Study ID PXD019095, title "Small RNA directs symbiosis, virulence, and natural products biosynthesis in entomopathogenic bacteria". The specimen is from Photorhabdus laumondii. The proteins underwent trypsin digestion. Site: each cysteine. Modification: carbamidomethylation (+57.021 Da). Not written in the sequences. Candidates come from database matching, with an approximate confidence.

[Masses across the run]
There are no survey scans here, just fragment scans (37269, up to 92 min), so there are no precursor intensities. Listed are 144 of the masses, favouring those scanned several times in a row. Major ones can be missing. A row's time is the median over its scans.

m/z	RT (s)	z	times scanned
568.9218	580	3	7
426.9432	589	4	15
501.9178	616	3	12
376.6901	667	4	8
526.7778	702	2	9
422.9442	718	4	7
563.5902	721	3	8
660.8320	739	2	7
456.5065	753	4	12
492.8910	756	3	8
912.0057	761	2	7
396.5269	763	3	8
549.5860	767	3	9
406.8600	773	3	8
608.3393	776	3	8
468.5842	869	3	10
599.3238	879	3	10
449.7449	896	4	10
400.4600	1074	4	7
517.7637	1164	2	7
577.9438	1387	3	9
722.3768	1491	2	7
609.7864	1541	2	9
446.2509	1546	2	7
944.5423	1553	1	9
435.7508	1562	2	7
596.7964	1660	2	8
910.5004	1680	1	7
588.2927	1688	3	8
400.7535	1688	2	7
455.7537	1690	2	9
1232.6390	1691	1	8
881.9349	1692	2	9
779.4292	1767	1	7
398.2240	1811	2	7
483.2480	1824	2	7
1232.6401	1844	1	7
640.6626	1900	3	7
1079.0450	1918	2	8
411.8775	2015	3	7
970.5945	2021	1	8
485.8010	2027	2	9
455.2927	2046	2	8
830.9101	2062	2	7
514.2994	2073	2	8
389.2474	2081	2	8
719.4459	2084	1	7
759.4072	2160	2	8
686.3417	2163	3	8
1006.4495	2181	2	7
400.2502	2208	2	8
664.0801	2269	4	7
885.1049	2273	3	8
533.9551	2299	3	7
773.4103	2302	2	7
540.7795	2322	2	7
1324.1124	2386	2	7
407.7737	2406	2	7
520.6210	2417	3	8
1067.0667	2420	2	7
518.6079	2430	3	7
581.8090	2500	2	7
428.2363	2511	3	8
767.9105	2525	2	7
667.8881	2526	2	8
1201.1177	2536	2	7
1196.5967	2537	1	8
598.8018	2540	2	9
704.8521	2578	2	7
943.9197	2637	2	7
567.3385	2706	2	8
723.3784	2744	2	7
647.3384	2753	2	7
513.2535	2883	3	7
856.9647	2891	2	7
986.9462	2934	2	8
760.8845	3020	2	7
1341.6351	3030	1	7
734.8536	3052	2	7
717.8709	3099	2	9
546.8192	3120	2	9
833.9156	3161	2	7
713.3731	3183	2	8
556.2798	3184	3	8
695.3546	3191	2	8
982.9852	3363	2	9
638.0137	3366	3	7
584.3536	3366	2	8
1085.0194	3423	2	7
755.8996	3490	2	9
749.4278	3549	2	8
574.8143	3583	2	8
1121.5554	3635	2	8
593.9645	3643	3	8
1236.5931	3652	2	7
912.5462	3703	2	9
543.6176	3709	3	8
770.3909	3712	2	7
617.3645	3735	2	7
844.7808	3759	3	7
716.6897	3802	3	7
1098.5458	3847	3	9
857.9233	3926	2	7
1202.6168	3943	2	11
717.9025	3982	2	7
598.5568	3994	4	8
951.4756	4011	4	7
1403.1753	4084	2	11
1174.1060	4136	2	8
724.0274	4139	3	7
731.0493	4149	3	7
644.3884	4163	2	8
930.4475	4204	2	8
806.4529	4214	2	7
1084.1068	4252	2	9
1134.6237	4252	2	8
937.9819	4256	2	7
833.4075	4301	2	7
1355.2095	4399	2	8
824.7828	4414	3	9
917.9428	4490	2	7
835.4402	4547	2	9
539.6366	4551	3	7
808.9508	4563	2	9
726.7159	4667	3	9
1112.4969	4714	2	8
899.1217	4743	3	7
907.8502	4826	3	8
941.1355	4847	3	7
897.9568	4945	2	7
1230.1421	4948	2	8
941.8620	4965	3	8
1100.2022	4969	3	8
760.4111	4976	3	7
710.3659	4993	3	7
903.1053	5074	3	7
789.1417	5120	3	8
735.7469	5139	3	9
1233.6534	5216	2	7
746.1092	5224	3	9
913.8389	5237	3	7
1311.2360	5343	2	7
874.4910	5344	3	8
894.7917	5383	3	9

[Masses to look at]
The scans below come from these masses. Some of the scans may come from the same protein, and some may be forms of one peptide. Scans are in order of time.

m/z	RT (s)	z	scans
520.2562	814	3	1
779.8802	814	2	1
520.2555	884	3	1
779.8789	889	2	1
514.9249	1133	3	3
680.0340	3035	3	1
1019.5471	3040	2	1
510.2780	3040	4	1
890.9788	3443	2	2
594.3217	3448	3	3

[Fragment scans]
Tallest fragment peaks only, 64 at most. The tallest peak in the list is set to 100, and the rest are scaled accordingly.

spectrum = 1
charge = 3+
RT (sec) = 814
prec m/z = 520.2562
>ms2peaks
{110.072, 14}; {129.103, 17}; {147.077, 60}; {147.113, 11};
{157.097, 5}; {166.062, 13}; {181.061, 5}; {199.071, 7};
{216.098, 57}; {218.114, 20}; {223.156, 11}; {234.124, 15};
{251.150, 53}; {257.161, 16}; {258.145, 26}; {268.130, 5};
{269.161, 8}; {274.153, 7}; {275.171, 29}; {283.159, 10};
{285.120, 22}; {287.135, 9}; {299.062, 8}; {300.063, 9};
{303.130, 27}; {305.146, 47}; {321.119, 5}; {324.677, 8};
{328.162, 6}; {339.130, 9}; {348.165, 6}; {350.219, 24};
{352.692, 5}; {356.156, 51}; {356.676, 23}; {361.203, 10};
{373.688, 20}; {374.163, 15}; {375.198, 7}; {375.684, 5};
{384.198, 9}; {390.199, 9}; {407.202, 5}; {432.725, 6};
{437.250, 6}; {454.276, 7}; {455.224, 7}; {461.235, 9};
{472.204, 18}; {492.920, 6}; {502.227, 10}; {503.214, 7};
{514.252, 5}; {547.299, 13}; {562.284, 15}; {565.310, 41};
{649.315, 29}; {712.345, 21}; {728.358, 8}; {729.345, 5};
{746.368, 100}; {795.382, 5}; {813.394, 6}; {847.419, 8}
Candidate: LHVSQM(ox)TPSTADQK, probability 0.99
Interpreted peaks:
mz,ion
110.07,immonium H
129.10,y1-H2O
147.11,y1
216.10,int(SQ)
223.16,a2
251.15,b2
257.16,y2-H2O
258.15,y2-NH3
274.15,b5-H2O++
275.17,y2
283.16,b5++
348.17,b6-NH3++
350.22,b3
356.68,b6++
373.69,y7++
390.20,y3
407.20,b7++
437.25,b4
461.24,y4
472.20,int(PSTAD)
514.25,prec-H2O+++
547.30,b5-H2O
562.28,y5
565.31,b5
649.32,y6
712.35,b6
728.36,y7-H2O
729.35,y7-NH3
746.37,y7
795.38,b7-H2O
813.39,b7
847.42,y8

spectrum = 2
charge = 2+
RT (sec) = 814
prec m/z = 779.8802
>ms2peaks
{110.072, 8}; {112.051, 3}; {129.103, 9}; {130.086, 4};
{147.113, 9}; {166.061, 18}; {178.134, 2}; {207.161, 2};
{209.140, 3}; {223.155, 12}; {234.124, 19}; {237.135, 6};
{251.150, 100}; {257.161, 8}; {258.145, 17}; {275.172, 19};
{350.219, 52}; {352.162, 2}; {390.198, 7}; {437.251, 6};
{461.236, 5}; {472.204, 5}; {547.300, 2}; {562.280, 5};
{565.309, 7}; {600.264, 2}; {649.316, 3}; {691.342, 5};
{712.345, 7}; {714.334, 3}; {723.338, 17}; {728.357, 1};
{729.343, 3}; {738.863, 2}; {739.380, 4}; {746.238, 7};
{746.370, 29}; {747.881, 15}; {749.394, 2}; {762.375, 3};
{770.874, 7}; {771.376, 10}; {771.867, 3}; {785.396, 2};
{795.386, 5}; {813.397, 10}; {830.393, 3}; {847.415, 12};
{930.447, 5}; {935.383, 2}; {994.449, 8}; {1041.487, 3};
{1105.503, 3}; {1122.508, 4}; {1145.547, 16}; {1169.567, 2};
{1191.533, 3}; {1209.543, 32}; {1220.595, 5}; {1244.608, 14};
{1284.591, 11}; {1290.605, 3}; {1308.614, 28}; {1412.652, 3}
Same neutral mass as scan 1, in a different charge state and at about the same time. Shared peaks include scan 1's y1, y2, y3, y4, y5, y6, y7 and y8.
Candidate: LHVSQM(ox)TPSTADQK, probability 0.99
Interpreted peaks:
mz,ion
110.07,immonium H
129.10,y1-H2O
130.09,y1-NH3
147.11,y1
209.14,int(HV-CO)
223.16,a2
237.14,int(HV)
251.15,b2
257.16,y2-H2O
258.15,y2-NH3
275.17,y2
350.22,b3
390.20,y3
437.25,b4
461.24,y4
472.20,int(PSTAD)
547.30,b5-H2O
562.28,y5
565.31,b5
600.26,int(PSTADQ)
649.32,y6
691.34,y13-CH4SO++
712.35,b6
714.33,y13-H2O++
723.34,y13++
728.36,y7-H2O
729.34,y7-NH3
746.37,y7
747.88,prec-CH4SO++
749.39,b7-CH4SO
770.87,prec-H2O++
771.38,prec-H2O++ iso1
771.87,prec-H2O++ iso2
785.40,a7
795.39,b7-H2O
813.40,b7
830.39,y8-NH3
847.42,y8
930.45,y9-CH4SO
994.45,y9
1122.51,y10
1145.55,y11-CH4SO
1169.57,b11
1191.53,y11-H2O
1209.54,y11
1220.60,b12-CH4SO
1244.61,y12-CH4SO
1284.59,b12
1290.61,y12-H2O
1308.61,y12
1412.65,b13

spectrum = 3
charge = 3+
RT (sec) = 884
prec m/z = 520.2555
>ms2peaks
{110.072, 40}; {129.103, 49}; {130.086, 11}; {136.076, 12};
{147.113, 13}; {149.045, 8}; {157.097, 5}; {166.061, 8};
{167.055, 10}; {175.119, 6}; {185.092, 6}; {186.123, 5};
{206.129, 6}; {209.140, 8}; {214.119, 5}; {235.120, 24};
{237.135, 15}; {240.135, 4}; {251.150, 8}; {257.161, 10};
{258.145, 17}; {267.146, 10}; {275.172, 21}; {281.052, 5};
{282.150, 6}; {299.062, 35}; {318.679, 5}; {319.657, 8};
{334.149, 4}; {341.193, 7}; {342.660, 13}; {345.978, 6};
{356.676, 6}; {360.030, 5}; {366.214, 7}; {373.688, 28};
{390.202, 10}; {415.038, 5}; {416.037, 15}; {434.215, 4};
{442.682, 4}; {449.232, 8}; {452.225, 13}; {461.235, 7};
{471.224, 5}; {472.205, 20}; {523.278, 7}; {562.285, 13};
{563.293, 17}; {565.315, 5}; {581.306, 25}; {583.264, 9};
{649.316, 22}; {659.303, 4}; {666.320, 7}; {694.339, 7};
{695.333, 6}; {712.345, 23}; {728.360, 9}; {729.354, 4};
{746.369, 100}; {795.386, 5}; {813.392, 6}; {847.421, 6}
Same neutral mass as scan 2, at another charge. The peaks in common include that scan's y1, y2, y3, y4, y5, y6, y7 and y8.
Candidate: LHVSQM(ox)TPSTADQK, probability 0.80; or LH(ox)VSQMTPSTADQK, probability 0.20
These differ only in where the modification sits.
Interpreted peaks, assuming the first:
mz,ion
110.07,immonium H
129.10,y1-H2O
130.09,y1-NH3
147.11,y1
157.10,int(PS-CO)
185.09,int(PS)
209.14,int(HV-CO)
237.14,int(HV)
251.15,b2
257.16,y2-H2O
258.15,y2-NH3
275.17,y2
356.68,b6++
373.69,y7++
390.20,y3
452.23,int(HVSQ)
461.24,y4
472.21,int(PSTAD)
562.29,y5
565.32,b5
649.32,y6
694.34,b6-H2O
695.33,b6-H2O iso1
712.35,b6
728.36,y7-H2O
729.35,y7-H2O iso1
746.37,y7
795.39,b7-H2O
813.39,b7
847.42,y8

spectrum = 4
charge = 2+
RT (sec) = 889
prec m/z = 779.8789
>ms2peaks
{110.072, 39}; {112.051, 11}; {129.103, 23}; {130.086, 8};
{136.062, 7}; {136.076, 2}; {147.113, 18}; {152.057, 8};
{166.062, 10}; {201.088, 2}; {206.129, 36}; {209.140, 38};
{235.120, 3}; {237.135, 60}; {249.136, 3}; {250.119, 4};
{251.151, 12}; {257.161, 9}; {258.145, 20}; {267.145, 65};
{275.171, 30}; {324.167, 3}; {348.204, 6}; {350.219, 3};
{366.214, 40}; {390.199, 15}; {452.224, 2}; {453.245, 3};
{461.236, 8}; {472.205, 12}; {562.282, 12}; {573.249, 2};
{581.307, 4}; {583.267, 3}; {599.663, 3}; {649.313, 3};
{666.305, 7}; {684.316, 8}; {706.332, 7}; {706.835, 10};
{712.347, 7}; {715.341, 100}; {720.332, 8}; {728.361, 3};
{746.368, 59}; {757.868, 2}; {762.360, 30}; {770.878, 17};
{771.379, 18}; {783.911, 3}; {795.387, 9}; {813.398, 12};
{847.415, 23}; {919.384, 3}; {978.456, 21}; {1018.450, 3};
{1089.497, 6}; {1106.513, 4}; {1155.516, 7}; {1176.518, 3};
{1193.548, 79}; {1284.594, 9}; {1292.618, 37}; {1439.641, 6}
The same precursor as scan 2. A modification may sit on another residue here, which would move the fragments between the two sites. Recurring here: scan 2's y1, y2, y3, y4, y5, y6, y7 and y8.
Candidate: LH(ox)VSQMTPSTADQK, probability 0.99
Interpreted peaks:
mz,ion
110.07,immonium H
129.10,y1-H2O
130.09,y1-NH3
147.11,y1
249.14,b2-H2O
257.16,y2-H2O
258.15,y2-NH3
267.15,b2
275.17,y2
348.20,b3-H2O
366.21,b3
390.20,y3
453.25,b4
461.24,y4
472.21,int(PSTAD)
562.28,y5
581.31,b5
649.31,y6
706.84,b13++
712.35,b6
728.36,y7-H2O
746.37,y7
770.88,prec-H2O++
771.38,prec-NH3++
795.39,b7-H2O
813.40,b7
847.42,y8
978.46,y9
1089.50,y10-NH3
1106.51,y10
1176.52,y11-NH3
1193.55,y11
1284.59,b12
1292.62,y12

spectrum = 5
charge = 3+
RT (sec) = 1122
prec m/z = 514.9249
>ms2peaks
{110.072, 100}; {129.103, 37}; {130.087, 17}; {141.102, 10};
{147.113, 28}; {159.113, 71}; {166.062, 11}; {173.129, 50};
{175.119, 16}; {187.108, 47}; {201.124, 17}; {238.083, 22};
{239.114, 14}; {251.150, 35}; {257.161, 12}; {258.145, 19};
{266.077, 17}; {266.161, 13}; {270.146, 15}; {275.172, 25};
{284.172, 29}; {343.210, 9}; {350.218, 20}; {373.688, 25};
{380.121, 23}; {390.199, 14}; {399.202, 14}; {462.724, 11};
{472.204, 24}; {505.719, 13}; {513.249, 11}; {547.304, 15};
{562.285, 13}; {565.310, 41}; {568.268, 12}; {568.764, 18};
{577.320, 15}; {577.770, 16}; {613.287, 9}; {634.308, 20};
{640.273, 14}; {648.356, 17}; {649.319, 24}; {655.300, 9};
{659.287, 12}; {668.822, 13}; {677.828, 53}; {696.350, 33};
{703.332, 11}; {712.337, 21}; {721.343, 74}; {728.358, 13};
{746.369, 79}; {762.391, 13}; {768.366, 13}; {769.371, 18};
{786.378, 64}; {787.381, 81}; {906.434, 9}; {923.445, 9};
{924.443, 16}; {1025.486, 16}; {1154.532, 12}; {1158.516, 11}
Relative to scan 4, this peptide measures about 15.99 Da lighter. The peaks in common include that scan's y1, y2, y3, y5, y6 and y7. Moved by the same mass: that scan's b2 to 251.15, b3 to 350.22, b5 to 565.31, b6 to 696.35.
Candidate: LHVSQMTPSTADQK, probability 0.99
Interpreted peaks:
mz,ion
110.07,immonium H
129.10,y1-H2O
130.09,y1-NH3
147.11,y1
251.15,b2
257.16,y2-H2O
258.15,y2-NH3
275.17,y2
350.22,b3
373.69,y7++
390.20,y3
399.20,b7++
472.20,int(PSTAD)
547.30,b5-H2O
562.29,y5
565.31,b5
649.32,y6
696.35,b6
728.36,y7-H2O
746.37,y7

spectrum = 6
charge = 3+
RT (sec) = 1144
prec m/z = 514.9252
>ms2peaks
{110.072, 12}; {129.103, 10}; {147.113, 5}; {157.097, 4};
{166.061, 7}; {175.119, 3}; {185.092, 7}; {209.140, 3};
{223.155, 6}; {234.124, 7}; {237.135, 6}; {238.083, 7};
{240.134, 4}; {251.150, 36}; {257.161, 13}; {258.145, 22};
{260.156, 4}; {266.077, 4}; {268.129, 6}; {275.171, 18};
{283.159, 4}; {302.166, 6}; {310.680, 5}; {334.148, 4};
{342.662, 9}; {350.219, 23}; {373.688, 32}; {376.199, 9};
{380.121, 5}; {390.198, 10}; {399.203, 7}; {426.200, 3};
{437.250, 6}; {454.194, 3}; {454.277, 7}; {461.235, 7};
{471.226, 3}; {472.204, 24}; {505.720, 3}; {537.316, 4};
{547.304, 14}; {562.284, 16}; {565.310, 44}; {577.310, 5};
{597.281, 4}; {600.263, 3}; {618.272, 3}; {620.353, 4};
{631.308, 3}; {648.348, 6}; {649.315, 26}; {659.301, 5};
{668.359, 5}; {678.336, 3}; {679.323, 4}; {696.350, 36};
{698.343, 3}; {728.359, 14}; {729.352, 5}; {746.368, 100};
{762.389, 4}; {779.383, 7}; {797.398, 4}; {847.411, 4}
The same precursor as scan 5 and at about the same time. The peaks in common include scan 5's b7++, y1, y2, y3, y5, y6, y7 and y7++.
Candidate: LHVSQMTPSTADQK, probability 0.99
Interpreted peaks:
mz,ion
110.07,immonium H
129.10,y1-H2O
147.11,y1
157.10,int(PS-CO)
185.09,int(PS)
209.14,int(HV-CO)
223.16,a2
237.14,int(HV)
251.15,b2
257.16,y2-H2O
258.15,y2-NH3
275.17,y2
283.16,b5++
350.22,b3
373.69,y7++
390.20,y3
399.20,b7++
437.25,b4
461.24,y4
472.20,int(PSTAD)
537.32,a5
547.30,b5-H2O
562.28,y5
565.31,b5
597.28,y11++
600.26,int(PSTADQ)
631.31,y6-H2O
649.32,y6
668.36,a6
678.34,b6-H2O
679.32,b6-NH3
696.35,b6
728.36,y7-H2O
729.35,y7-H2O iso1
746.37,y7
779.38,b7-H2O
797.40,b7
847.41,y8

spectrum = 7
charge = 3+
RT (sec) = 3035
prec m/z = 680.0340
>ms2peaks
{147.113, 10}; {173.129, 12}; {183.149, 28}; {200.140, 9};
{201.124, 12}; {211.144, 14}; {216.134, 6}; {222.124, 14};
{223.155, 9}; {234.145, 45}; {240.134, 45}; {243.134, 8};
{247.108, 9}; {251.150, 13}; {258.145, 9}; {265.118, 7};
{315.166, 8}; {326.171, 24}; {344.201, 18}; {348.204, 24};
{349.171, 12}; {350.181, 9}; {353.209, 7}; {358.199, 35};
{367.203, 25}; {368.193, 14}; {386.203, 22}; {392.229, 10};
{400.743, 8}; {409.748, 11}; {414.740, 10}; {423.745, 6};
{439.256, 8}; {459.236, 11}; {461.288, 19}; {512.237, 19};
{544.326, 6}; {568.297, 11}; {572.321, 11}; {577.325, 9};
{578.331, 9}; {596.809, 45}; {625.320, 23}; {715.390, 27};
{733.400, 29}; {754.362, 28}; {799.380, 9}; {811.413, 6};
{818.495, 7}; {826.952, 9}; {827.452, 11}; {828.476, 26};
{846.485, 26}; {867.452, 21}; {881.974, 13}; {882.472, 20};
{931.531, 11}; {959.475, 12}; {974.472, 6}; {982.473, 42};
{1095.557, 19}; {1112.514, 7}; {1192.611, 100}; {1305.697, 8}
Candidate: EKQPLHIPLDIELYDSK, probability 0.99
Interpreted peaks:
mz,ion
147.11,y1
183.15,int(PL-CO)
211.14,int(PL)
216.13,y2-H2O
223.16,int(LH-CO)
234.15,y2
240.13,b2-H2O
243.13,int(IE)
251.15,int(LH)
258.15,b2
326.17,int(PLD)
348.20,int(PLH)
349.17,y3
367.20,b6++
368.19,b3-H2O
386.20,b3
414.74,b7-H2O++
423.75,b7++
439.26,int(IPLD)
461.29,int(PLHI)
512.24,y4
568.30,int(PLDIE)
577.33,b10-H2O++
578.33,b5-H2O
596.81,y10++
625.32,y5
715.39,b6-H2O
733.40,b6
754.36,y6
818.50,a7
826.95,y14++
827.45,y14++ iso1
828.48,b7-H2O
846.49,b7
867.45,y7
881.97,y15-H2O++
882.47,y15-NH3++
982.47,y8
1095.56,y9
1192.61,y10
1305.70,y11

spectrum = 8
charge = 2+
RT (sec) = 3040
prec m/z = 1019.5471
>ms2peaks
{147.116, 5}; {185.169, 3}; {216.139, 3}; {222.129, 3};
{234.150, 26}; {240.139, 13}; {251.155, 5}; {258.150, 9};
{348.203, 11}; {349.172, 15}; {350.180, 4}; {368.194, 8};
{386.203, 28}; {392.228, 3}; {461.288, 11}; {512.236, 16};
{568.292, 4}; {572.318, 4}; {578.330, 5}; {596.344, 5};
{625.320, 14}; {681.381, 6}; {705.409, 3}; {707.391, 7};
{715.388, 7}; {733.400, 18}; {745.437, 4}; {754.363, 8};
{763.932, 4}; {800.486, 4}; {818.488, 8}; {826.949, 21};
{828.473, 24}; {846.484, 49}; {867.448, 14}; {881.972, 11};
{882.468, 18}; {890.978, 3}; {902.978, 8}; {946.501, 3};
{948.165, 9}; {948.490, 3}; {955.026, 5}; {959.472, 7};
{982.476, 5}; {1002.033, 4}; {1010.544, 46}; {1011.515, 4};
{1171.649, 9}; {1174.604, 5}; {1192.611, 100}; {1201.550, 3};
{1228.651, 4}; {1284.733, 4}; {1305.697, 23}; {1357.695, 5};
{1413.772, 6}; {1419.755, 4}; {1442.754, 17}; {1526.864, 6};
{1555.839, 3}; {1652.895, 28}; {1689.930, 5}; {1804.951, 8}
The same neutral mass as scan 7, in a different charge state and at about the same time. Shared peaks include that scan's y4, y5, y6, y7, y8, y10, y11 and y14++.
Candidate: EKQPLHIPLDIELYDSK, probability 0.99
Interpreted peaks:
mz,ion
251.16,int(LH)
348.20,int(PLH)
349.17,y3
350.18,y3 iso1
368.19,b3-H2O
386.20,b3
461.29,int(PLHI)
512.24,y4
568.29,int(PLDIE)
578.33,b5-H2O
596.34,b5
625.32,y5
681.38,int(PLDIEL)
705.41,a6
707.39,b12++
715.39,b6-H2O
733.40,b6
754.36,y6
763.93,b13++
818.49,a7
826.95,y14++
828.47,b7-H2O
846.48,b7
867.45,y7
881.97,y15-H2O++
882.47,y15-NH3++
890.98,y15++
902.98,b15++
946.50,b16++
955.03,y16++
982.48,y8
1010.54,prec-H2O++
1171.65,b10
1174.60,y10-H2O
1192.61,y10
1284.73,b11
1305.70,y11
1413.77,b12
1442.75,y12
1526.86,b13
1555.84,y13
1652.90,y14
1689.93,b14
1804.95,b15

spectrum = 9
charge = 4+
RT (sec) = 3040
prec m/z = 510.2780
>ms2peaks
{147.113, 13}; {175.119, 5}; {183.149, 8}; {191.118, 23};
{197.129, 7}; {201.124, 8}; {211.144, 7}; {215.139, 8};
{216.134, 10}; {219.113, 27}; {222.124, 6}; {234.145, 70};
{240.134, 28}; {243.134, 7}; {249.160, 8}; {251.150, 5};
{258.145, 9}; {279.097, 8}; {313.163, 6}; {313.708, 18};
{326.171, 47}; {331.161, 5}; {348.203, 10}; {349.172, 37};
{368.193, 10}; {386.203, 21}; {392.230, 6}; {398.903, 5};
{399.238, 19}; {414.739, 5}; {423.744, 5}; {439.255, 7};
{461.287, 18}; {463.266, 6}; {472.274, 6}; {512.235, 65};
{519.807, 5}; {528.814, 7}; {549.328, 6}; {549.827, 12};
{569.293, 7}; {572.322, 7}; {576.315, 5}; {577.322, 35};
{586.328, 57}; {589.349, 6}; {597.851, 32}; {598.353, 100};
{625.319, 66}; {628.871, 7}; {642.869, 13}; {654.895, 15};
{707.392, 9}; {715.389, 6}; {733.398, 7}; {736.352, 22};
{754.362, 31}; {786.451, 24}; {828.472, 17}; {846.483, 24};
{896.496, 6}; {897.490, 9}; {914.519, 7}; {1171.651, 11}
Same neutral mass as scan 7, in a different charge state and at about the same time. Recurring here: that scan's b7, b7++, y1, y2, y3, y4, y5 and y6.
Candidate: EKQPLHIPLDIELYDSK, probability 0.99
Interpreted peaks:
mz,ion
147.11,y1
183.15,int(PL-CO)
211.14,int(PL)
215.14,int(IE-CO)
216.13,y2-H2O
234.15,y2
240.13,b2-H2O
243.13,int(IE)
251.15,int(LH)
258.15,b2
279.10,int(YD)
313.16,y5++
326.17,int(PLD)
331.16,y3-H2O
348.20,int(PLH)
349.17,y3
368.19,b3-H2O
386.20,b3
414.74,b7-H2O++
423.74,b7++
439.26,int(IPLD)
461.29,int(PLHI)
463.27,b8-H2O++
472.27,b8++
512.24,y4
519.81,b9-H2O++
528.81,b9++
577.32,b10-H2O++
586.33,b10++
625.32,y5
642.87,b11++
707.39,b12++
715.39,b6-H2O
733.40,b6
736.35,y6-H2O
754.36,y6
828.47,b7-H2O
846.48,b7
1171.65,b10

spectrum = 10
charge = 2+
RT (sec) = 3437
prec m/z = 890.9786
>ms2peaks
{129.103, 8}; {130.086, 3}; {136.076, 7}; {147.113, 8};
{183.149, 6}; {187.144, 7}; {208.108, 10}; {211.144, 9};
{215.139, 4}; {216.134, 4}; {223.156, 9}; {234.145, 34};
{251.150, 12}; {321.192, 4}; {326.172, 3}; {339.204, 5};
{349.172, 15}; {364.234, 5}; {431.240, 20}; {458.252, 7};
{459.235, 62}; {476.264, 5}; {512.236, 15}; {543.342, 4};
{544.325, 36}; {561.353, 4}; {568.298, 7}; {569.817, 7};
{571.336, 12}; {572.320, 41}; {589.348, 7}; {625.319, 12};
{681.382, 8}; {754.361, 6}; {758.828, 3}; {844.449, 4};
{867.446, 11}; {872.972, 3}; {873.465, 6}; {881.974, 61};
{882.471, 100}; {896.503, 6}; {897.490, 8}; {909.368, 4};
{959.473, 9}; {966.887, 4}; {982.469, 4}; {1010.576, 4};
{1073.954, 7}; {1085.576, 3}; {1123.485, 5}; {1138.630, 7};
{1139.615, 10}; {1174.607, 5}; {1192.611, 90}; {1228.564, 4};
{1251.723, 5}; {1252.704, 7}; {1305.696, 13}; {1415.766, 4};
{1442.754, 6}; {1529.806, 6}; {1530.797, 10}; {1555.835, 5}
Relative to scan 8, this peptide measures about 257.14 Da lighter. Recurring here: scan 8's y5, y6, y7, y8, y10, y11, y12 and y13. Shifted by that mass: scan 8's b5 to 339.20 (b3 here), b6 to 476.26 (b4 here), b7 to 589.35 (b5 here).
Candidate: QPLHIPLDIELYDSK, probability 0.99
Interpreted peaks:
mz,ion
129.10,y1-H2O
130.09,y1-NH3
136.08,immonium Y
147.11,y1
183.15,int(PL-CO)
208.11,b2-H2O
211.14,int(PL)
216.13,y2-H2O
223.16,int(LH-CO)
234.15,y2
251.15,int(LH)
321.19,b3-H2O
326.17,int(PLD)
339.20,b3
349.17,y3
364.23,int(LHI)
458.25,b4-H2O
459.24,b4-NH3
476.26,b4
512.24,y4
561.35,a5
568.30,int(PLDIE)
569.82,b10-H2O++
571.34,b5-H2O
572.32,b5-NH3
589.35,b5
625.32,y5
681.38,int(PLDIEL)
754.36,y6
867.45,y7
881.97,prec-H2O++
882.47,prec-NH3++
896.50,b8-H2O
897.49,b8-NH3
982.47,y8
1010.58,b9-NH3
1138.63,b10-H2O
1139.62,b10-NH3
1174.61,y10-H2O
1192.61,y10
1252.70,b11-NH3
1305.70,y11
1415.77,b12-NH3
1442.75,y12
1529.81,b13-H2O
1530.80,b13-NH3
1555.84,y13

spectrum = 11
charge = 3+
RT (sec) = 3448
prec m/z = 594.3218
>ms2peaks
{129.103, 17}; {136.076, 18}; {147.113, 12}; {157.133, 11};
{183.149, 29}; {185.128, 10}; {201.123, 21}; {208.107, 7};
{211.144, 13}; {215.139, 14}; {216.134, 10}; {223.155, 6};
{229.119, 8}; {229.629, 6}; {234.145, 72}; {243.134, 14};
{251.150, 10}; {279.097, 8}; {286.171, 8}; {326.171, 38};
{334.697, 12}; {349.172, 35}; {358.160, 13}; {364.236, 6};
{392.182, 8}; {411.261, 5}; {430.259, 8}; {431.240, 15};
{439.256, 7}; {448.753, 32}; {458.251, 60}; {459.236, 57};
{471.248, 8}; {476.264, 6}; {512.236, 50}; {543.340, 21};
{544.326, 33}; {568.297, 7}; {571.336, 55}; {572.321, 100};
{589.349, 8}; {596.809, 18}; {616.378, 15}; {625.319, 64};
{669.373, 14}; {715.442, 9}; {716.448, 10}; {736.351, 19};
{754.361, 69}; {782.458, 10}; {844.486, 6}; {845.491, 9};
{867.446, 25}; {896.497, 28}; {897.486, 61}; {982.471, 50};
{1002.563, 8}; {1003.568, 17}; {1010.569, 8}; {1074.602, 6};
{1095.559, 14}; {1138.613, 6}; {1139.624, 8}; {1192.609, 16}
The same neutral mass as scan 10, in a different charge state and at about the same time. Shared peaks include that scan's y2, y3, y4, y5, y6, y7, y8 and y10.
Candidate: QPLHIPLDIELYDSK, probability 0.99
Interpreted peaks:
mz,ion
129.10,y1-H2O
136.08,immonium Y
147.11,y1
183.15,int(PL-CO)
201.12,int(LD-CO)
208.11,b2-H2O
211.14,int(PL)
215.14,int(IE-CO)
216.13,y2-H2O
223.16,int(LH-CO)
229.12,int(LD)
229.63,b4-H2O++
234.15,y2
243.13,int(IE)
251.15,int(LH)
279.10,int(YD)
286.17,b5-H2O++
326.17,int(PLD)
334.70,b6-H2O++
349.17,y3
358.16,int(DIE)
364.24,int(LHI)
392.18,int(LYD)
439.26,int(IPLD)
448.75,b8-H2O++
458.25,b4-H2O
459.24,b4-NH3
471.25,int(LDIE)
476.26,b4
512.24,y4
568.30,int(PLDIE)
571.34,b5-H2O
572.32,b5-NH3
589.35,b5
596.81,y10++
625.32,y5
669.37,b6-NH3
736.35,y6-H2O
754.36,y6
782.46,b7-NH3
867.45,y7
896.50,b8-H2O
897.49,b8-NH3
982.47,y8
1010.57,b9-NH3
1095.56,y9
1192.61,y10

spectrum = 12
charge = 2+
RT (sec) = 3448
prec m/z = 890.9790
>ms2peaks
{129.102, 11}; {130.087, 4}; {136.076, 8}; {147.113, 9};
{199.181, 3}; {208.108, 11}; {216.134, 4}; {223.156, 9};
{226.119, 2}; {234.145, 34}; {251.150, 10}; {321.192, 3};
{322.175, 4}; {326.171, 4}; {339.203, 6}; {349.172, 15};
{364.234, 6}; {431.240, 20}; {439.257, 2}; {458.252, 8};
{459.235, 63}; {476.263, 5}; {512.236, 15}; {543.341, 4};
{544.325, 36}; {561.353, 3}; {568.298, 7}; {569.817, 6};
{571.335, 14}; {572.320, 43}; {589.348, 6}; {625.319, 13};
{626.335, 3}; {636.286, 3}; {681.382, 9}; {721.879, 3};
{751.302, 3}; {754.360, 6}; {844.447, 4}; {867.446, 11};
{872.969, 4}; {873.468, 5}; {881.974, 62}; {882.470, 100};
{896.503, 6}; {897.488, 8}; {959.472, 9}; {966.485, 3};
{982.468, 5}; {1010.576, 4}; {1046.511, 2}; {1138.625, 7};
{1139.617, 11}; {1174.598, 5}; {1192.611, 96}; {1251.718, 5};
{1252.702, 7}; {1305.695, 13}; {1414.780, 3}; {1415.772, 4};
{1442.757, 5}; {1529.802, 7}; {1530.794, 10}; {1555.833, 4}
Same neutral mass as scan 11, in a different charge state and at about the same time. Recurring here: scan 11's y2, y3, y4, y5, y6, y7, y8 and y10.
Candidate: QPLHIPLDIELYDSK, probability 0.99
Interpreted peaks:
mz,ion
129.10,y1-H2O
130.09,y1-NH3
136.08,immonium Y
147.11,y1
208.11,b2-H2O
216.13,y2-H2O
223.16,int(LH-CO)
226.12,b2
234.15,y2
251.15,int(LH)
321.19,b3-H2O
322.18,b3-NH3
326.17,int(PLD)
339.20,b3
349.17,y3
364.23,int(LHI)
439.26,int(IPLD)
458.25,b4-H2O
459.24,b4-NH3
476.26,b4
512.24,y4
561.35,a5
568.30,int(PLDIE)
569.82,b10-H2O++
571.34,b5-H2O
572.32,b5-NH3
589.35,b5
625.32,y5
681.38,int(PLDIEL)
721.88,y12++
754.36,y6
867.45,y7
881.97,prec-H2O++
882.47,prec-NH3++
896.50,b8-H2O
897.49,b8-NH3
982.47,y8
1010.58,b9-NH3
1138.63,b10-H2O
1139.62,b10-NH3
1174.60,y10-H2O
1192.61,y10
1251.72,b11-H2O
1252.70,b11-NH3
1305.70,y11
1414.78,b12-H2O
1415.77,b12-H2O iso1
1442.76,y12
1529.80,b13-H2O
1530.79,b13-NH3
1555.83,y13

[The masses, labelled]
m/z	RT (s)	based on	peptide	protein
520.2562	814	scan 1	LHVSQM(ox)TPSTADQK	pepN
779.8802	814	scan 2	LHVSQM(ox)TPSTADQK	pepN
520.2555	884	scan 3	LHVSQM(ox)TPSTADQK (site uncertain)	pepN
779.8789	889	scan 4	LH(ox)VSQMTPSTADQK	pepN
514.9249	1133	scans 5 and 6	LHVSQMTPSTADQK	pepN
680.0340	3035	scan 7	EKQPLHIPLDIELYDSK	pepN
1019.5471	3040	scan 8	EKQPLHIPLDIELYDSK	pepN
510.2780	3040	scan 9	EKQPLHIPLDIELYDSK	pepN
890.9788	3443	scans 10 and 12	QPLHIPLDIELYDSK	pepN
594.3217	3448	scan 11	QPLHIPLDIELYDSK	pepN

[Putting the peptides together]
- Scans 1, 2, 3, 4, 5, 6, 7, 8, 9, 10, 11 and 12: 3 peptides of Aminopeptidase N (pepN, A0A6L9JHA6). These scans cover residues 463-493 of its 870 residues.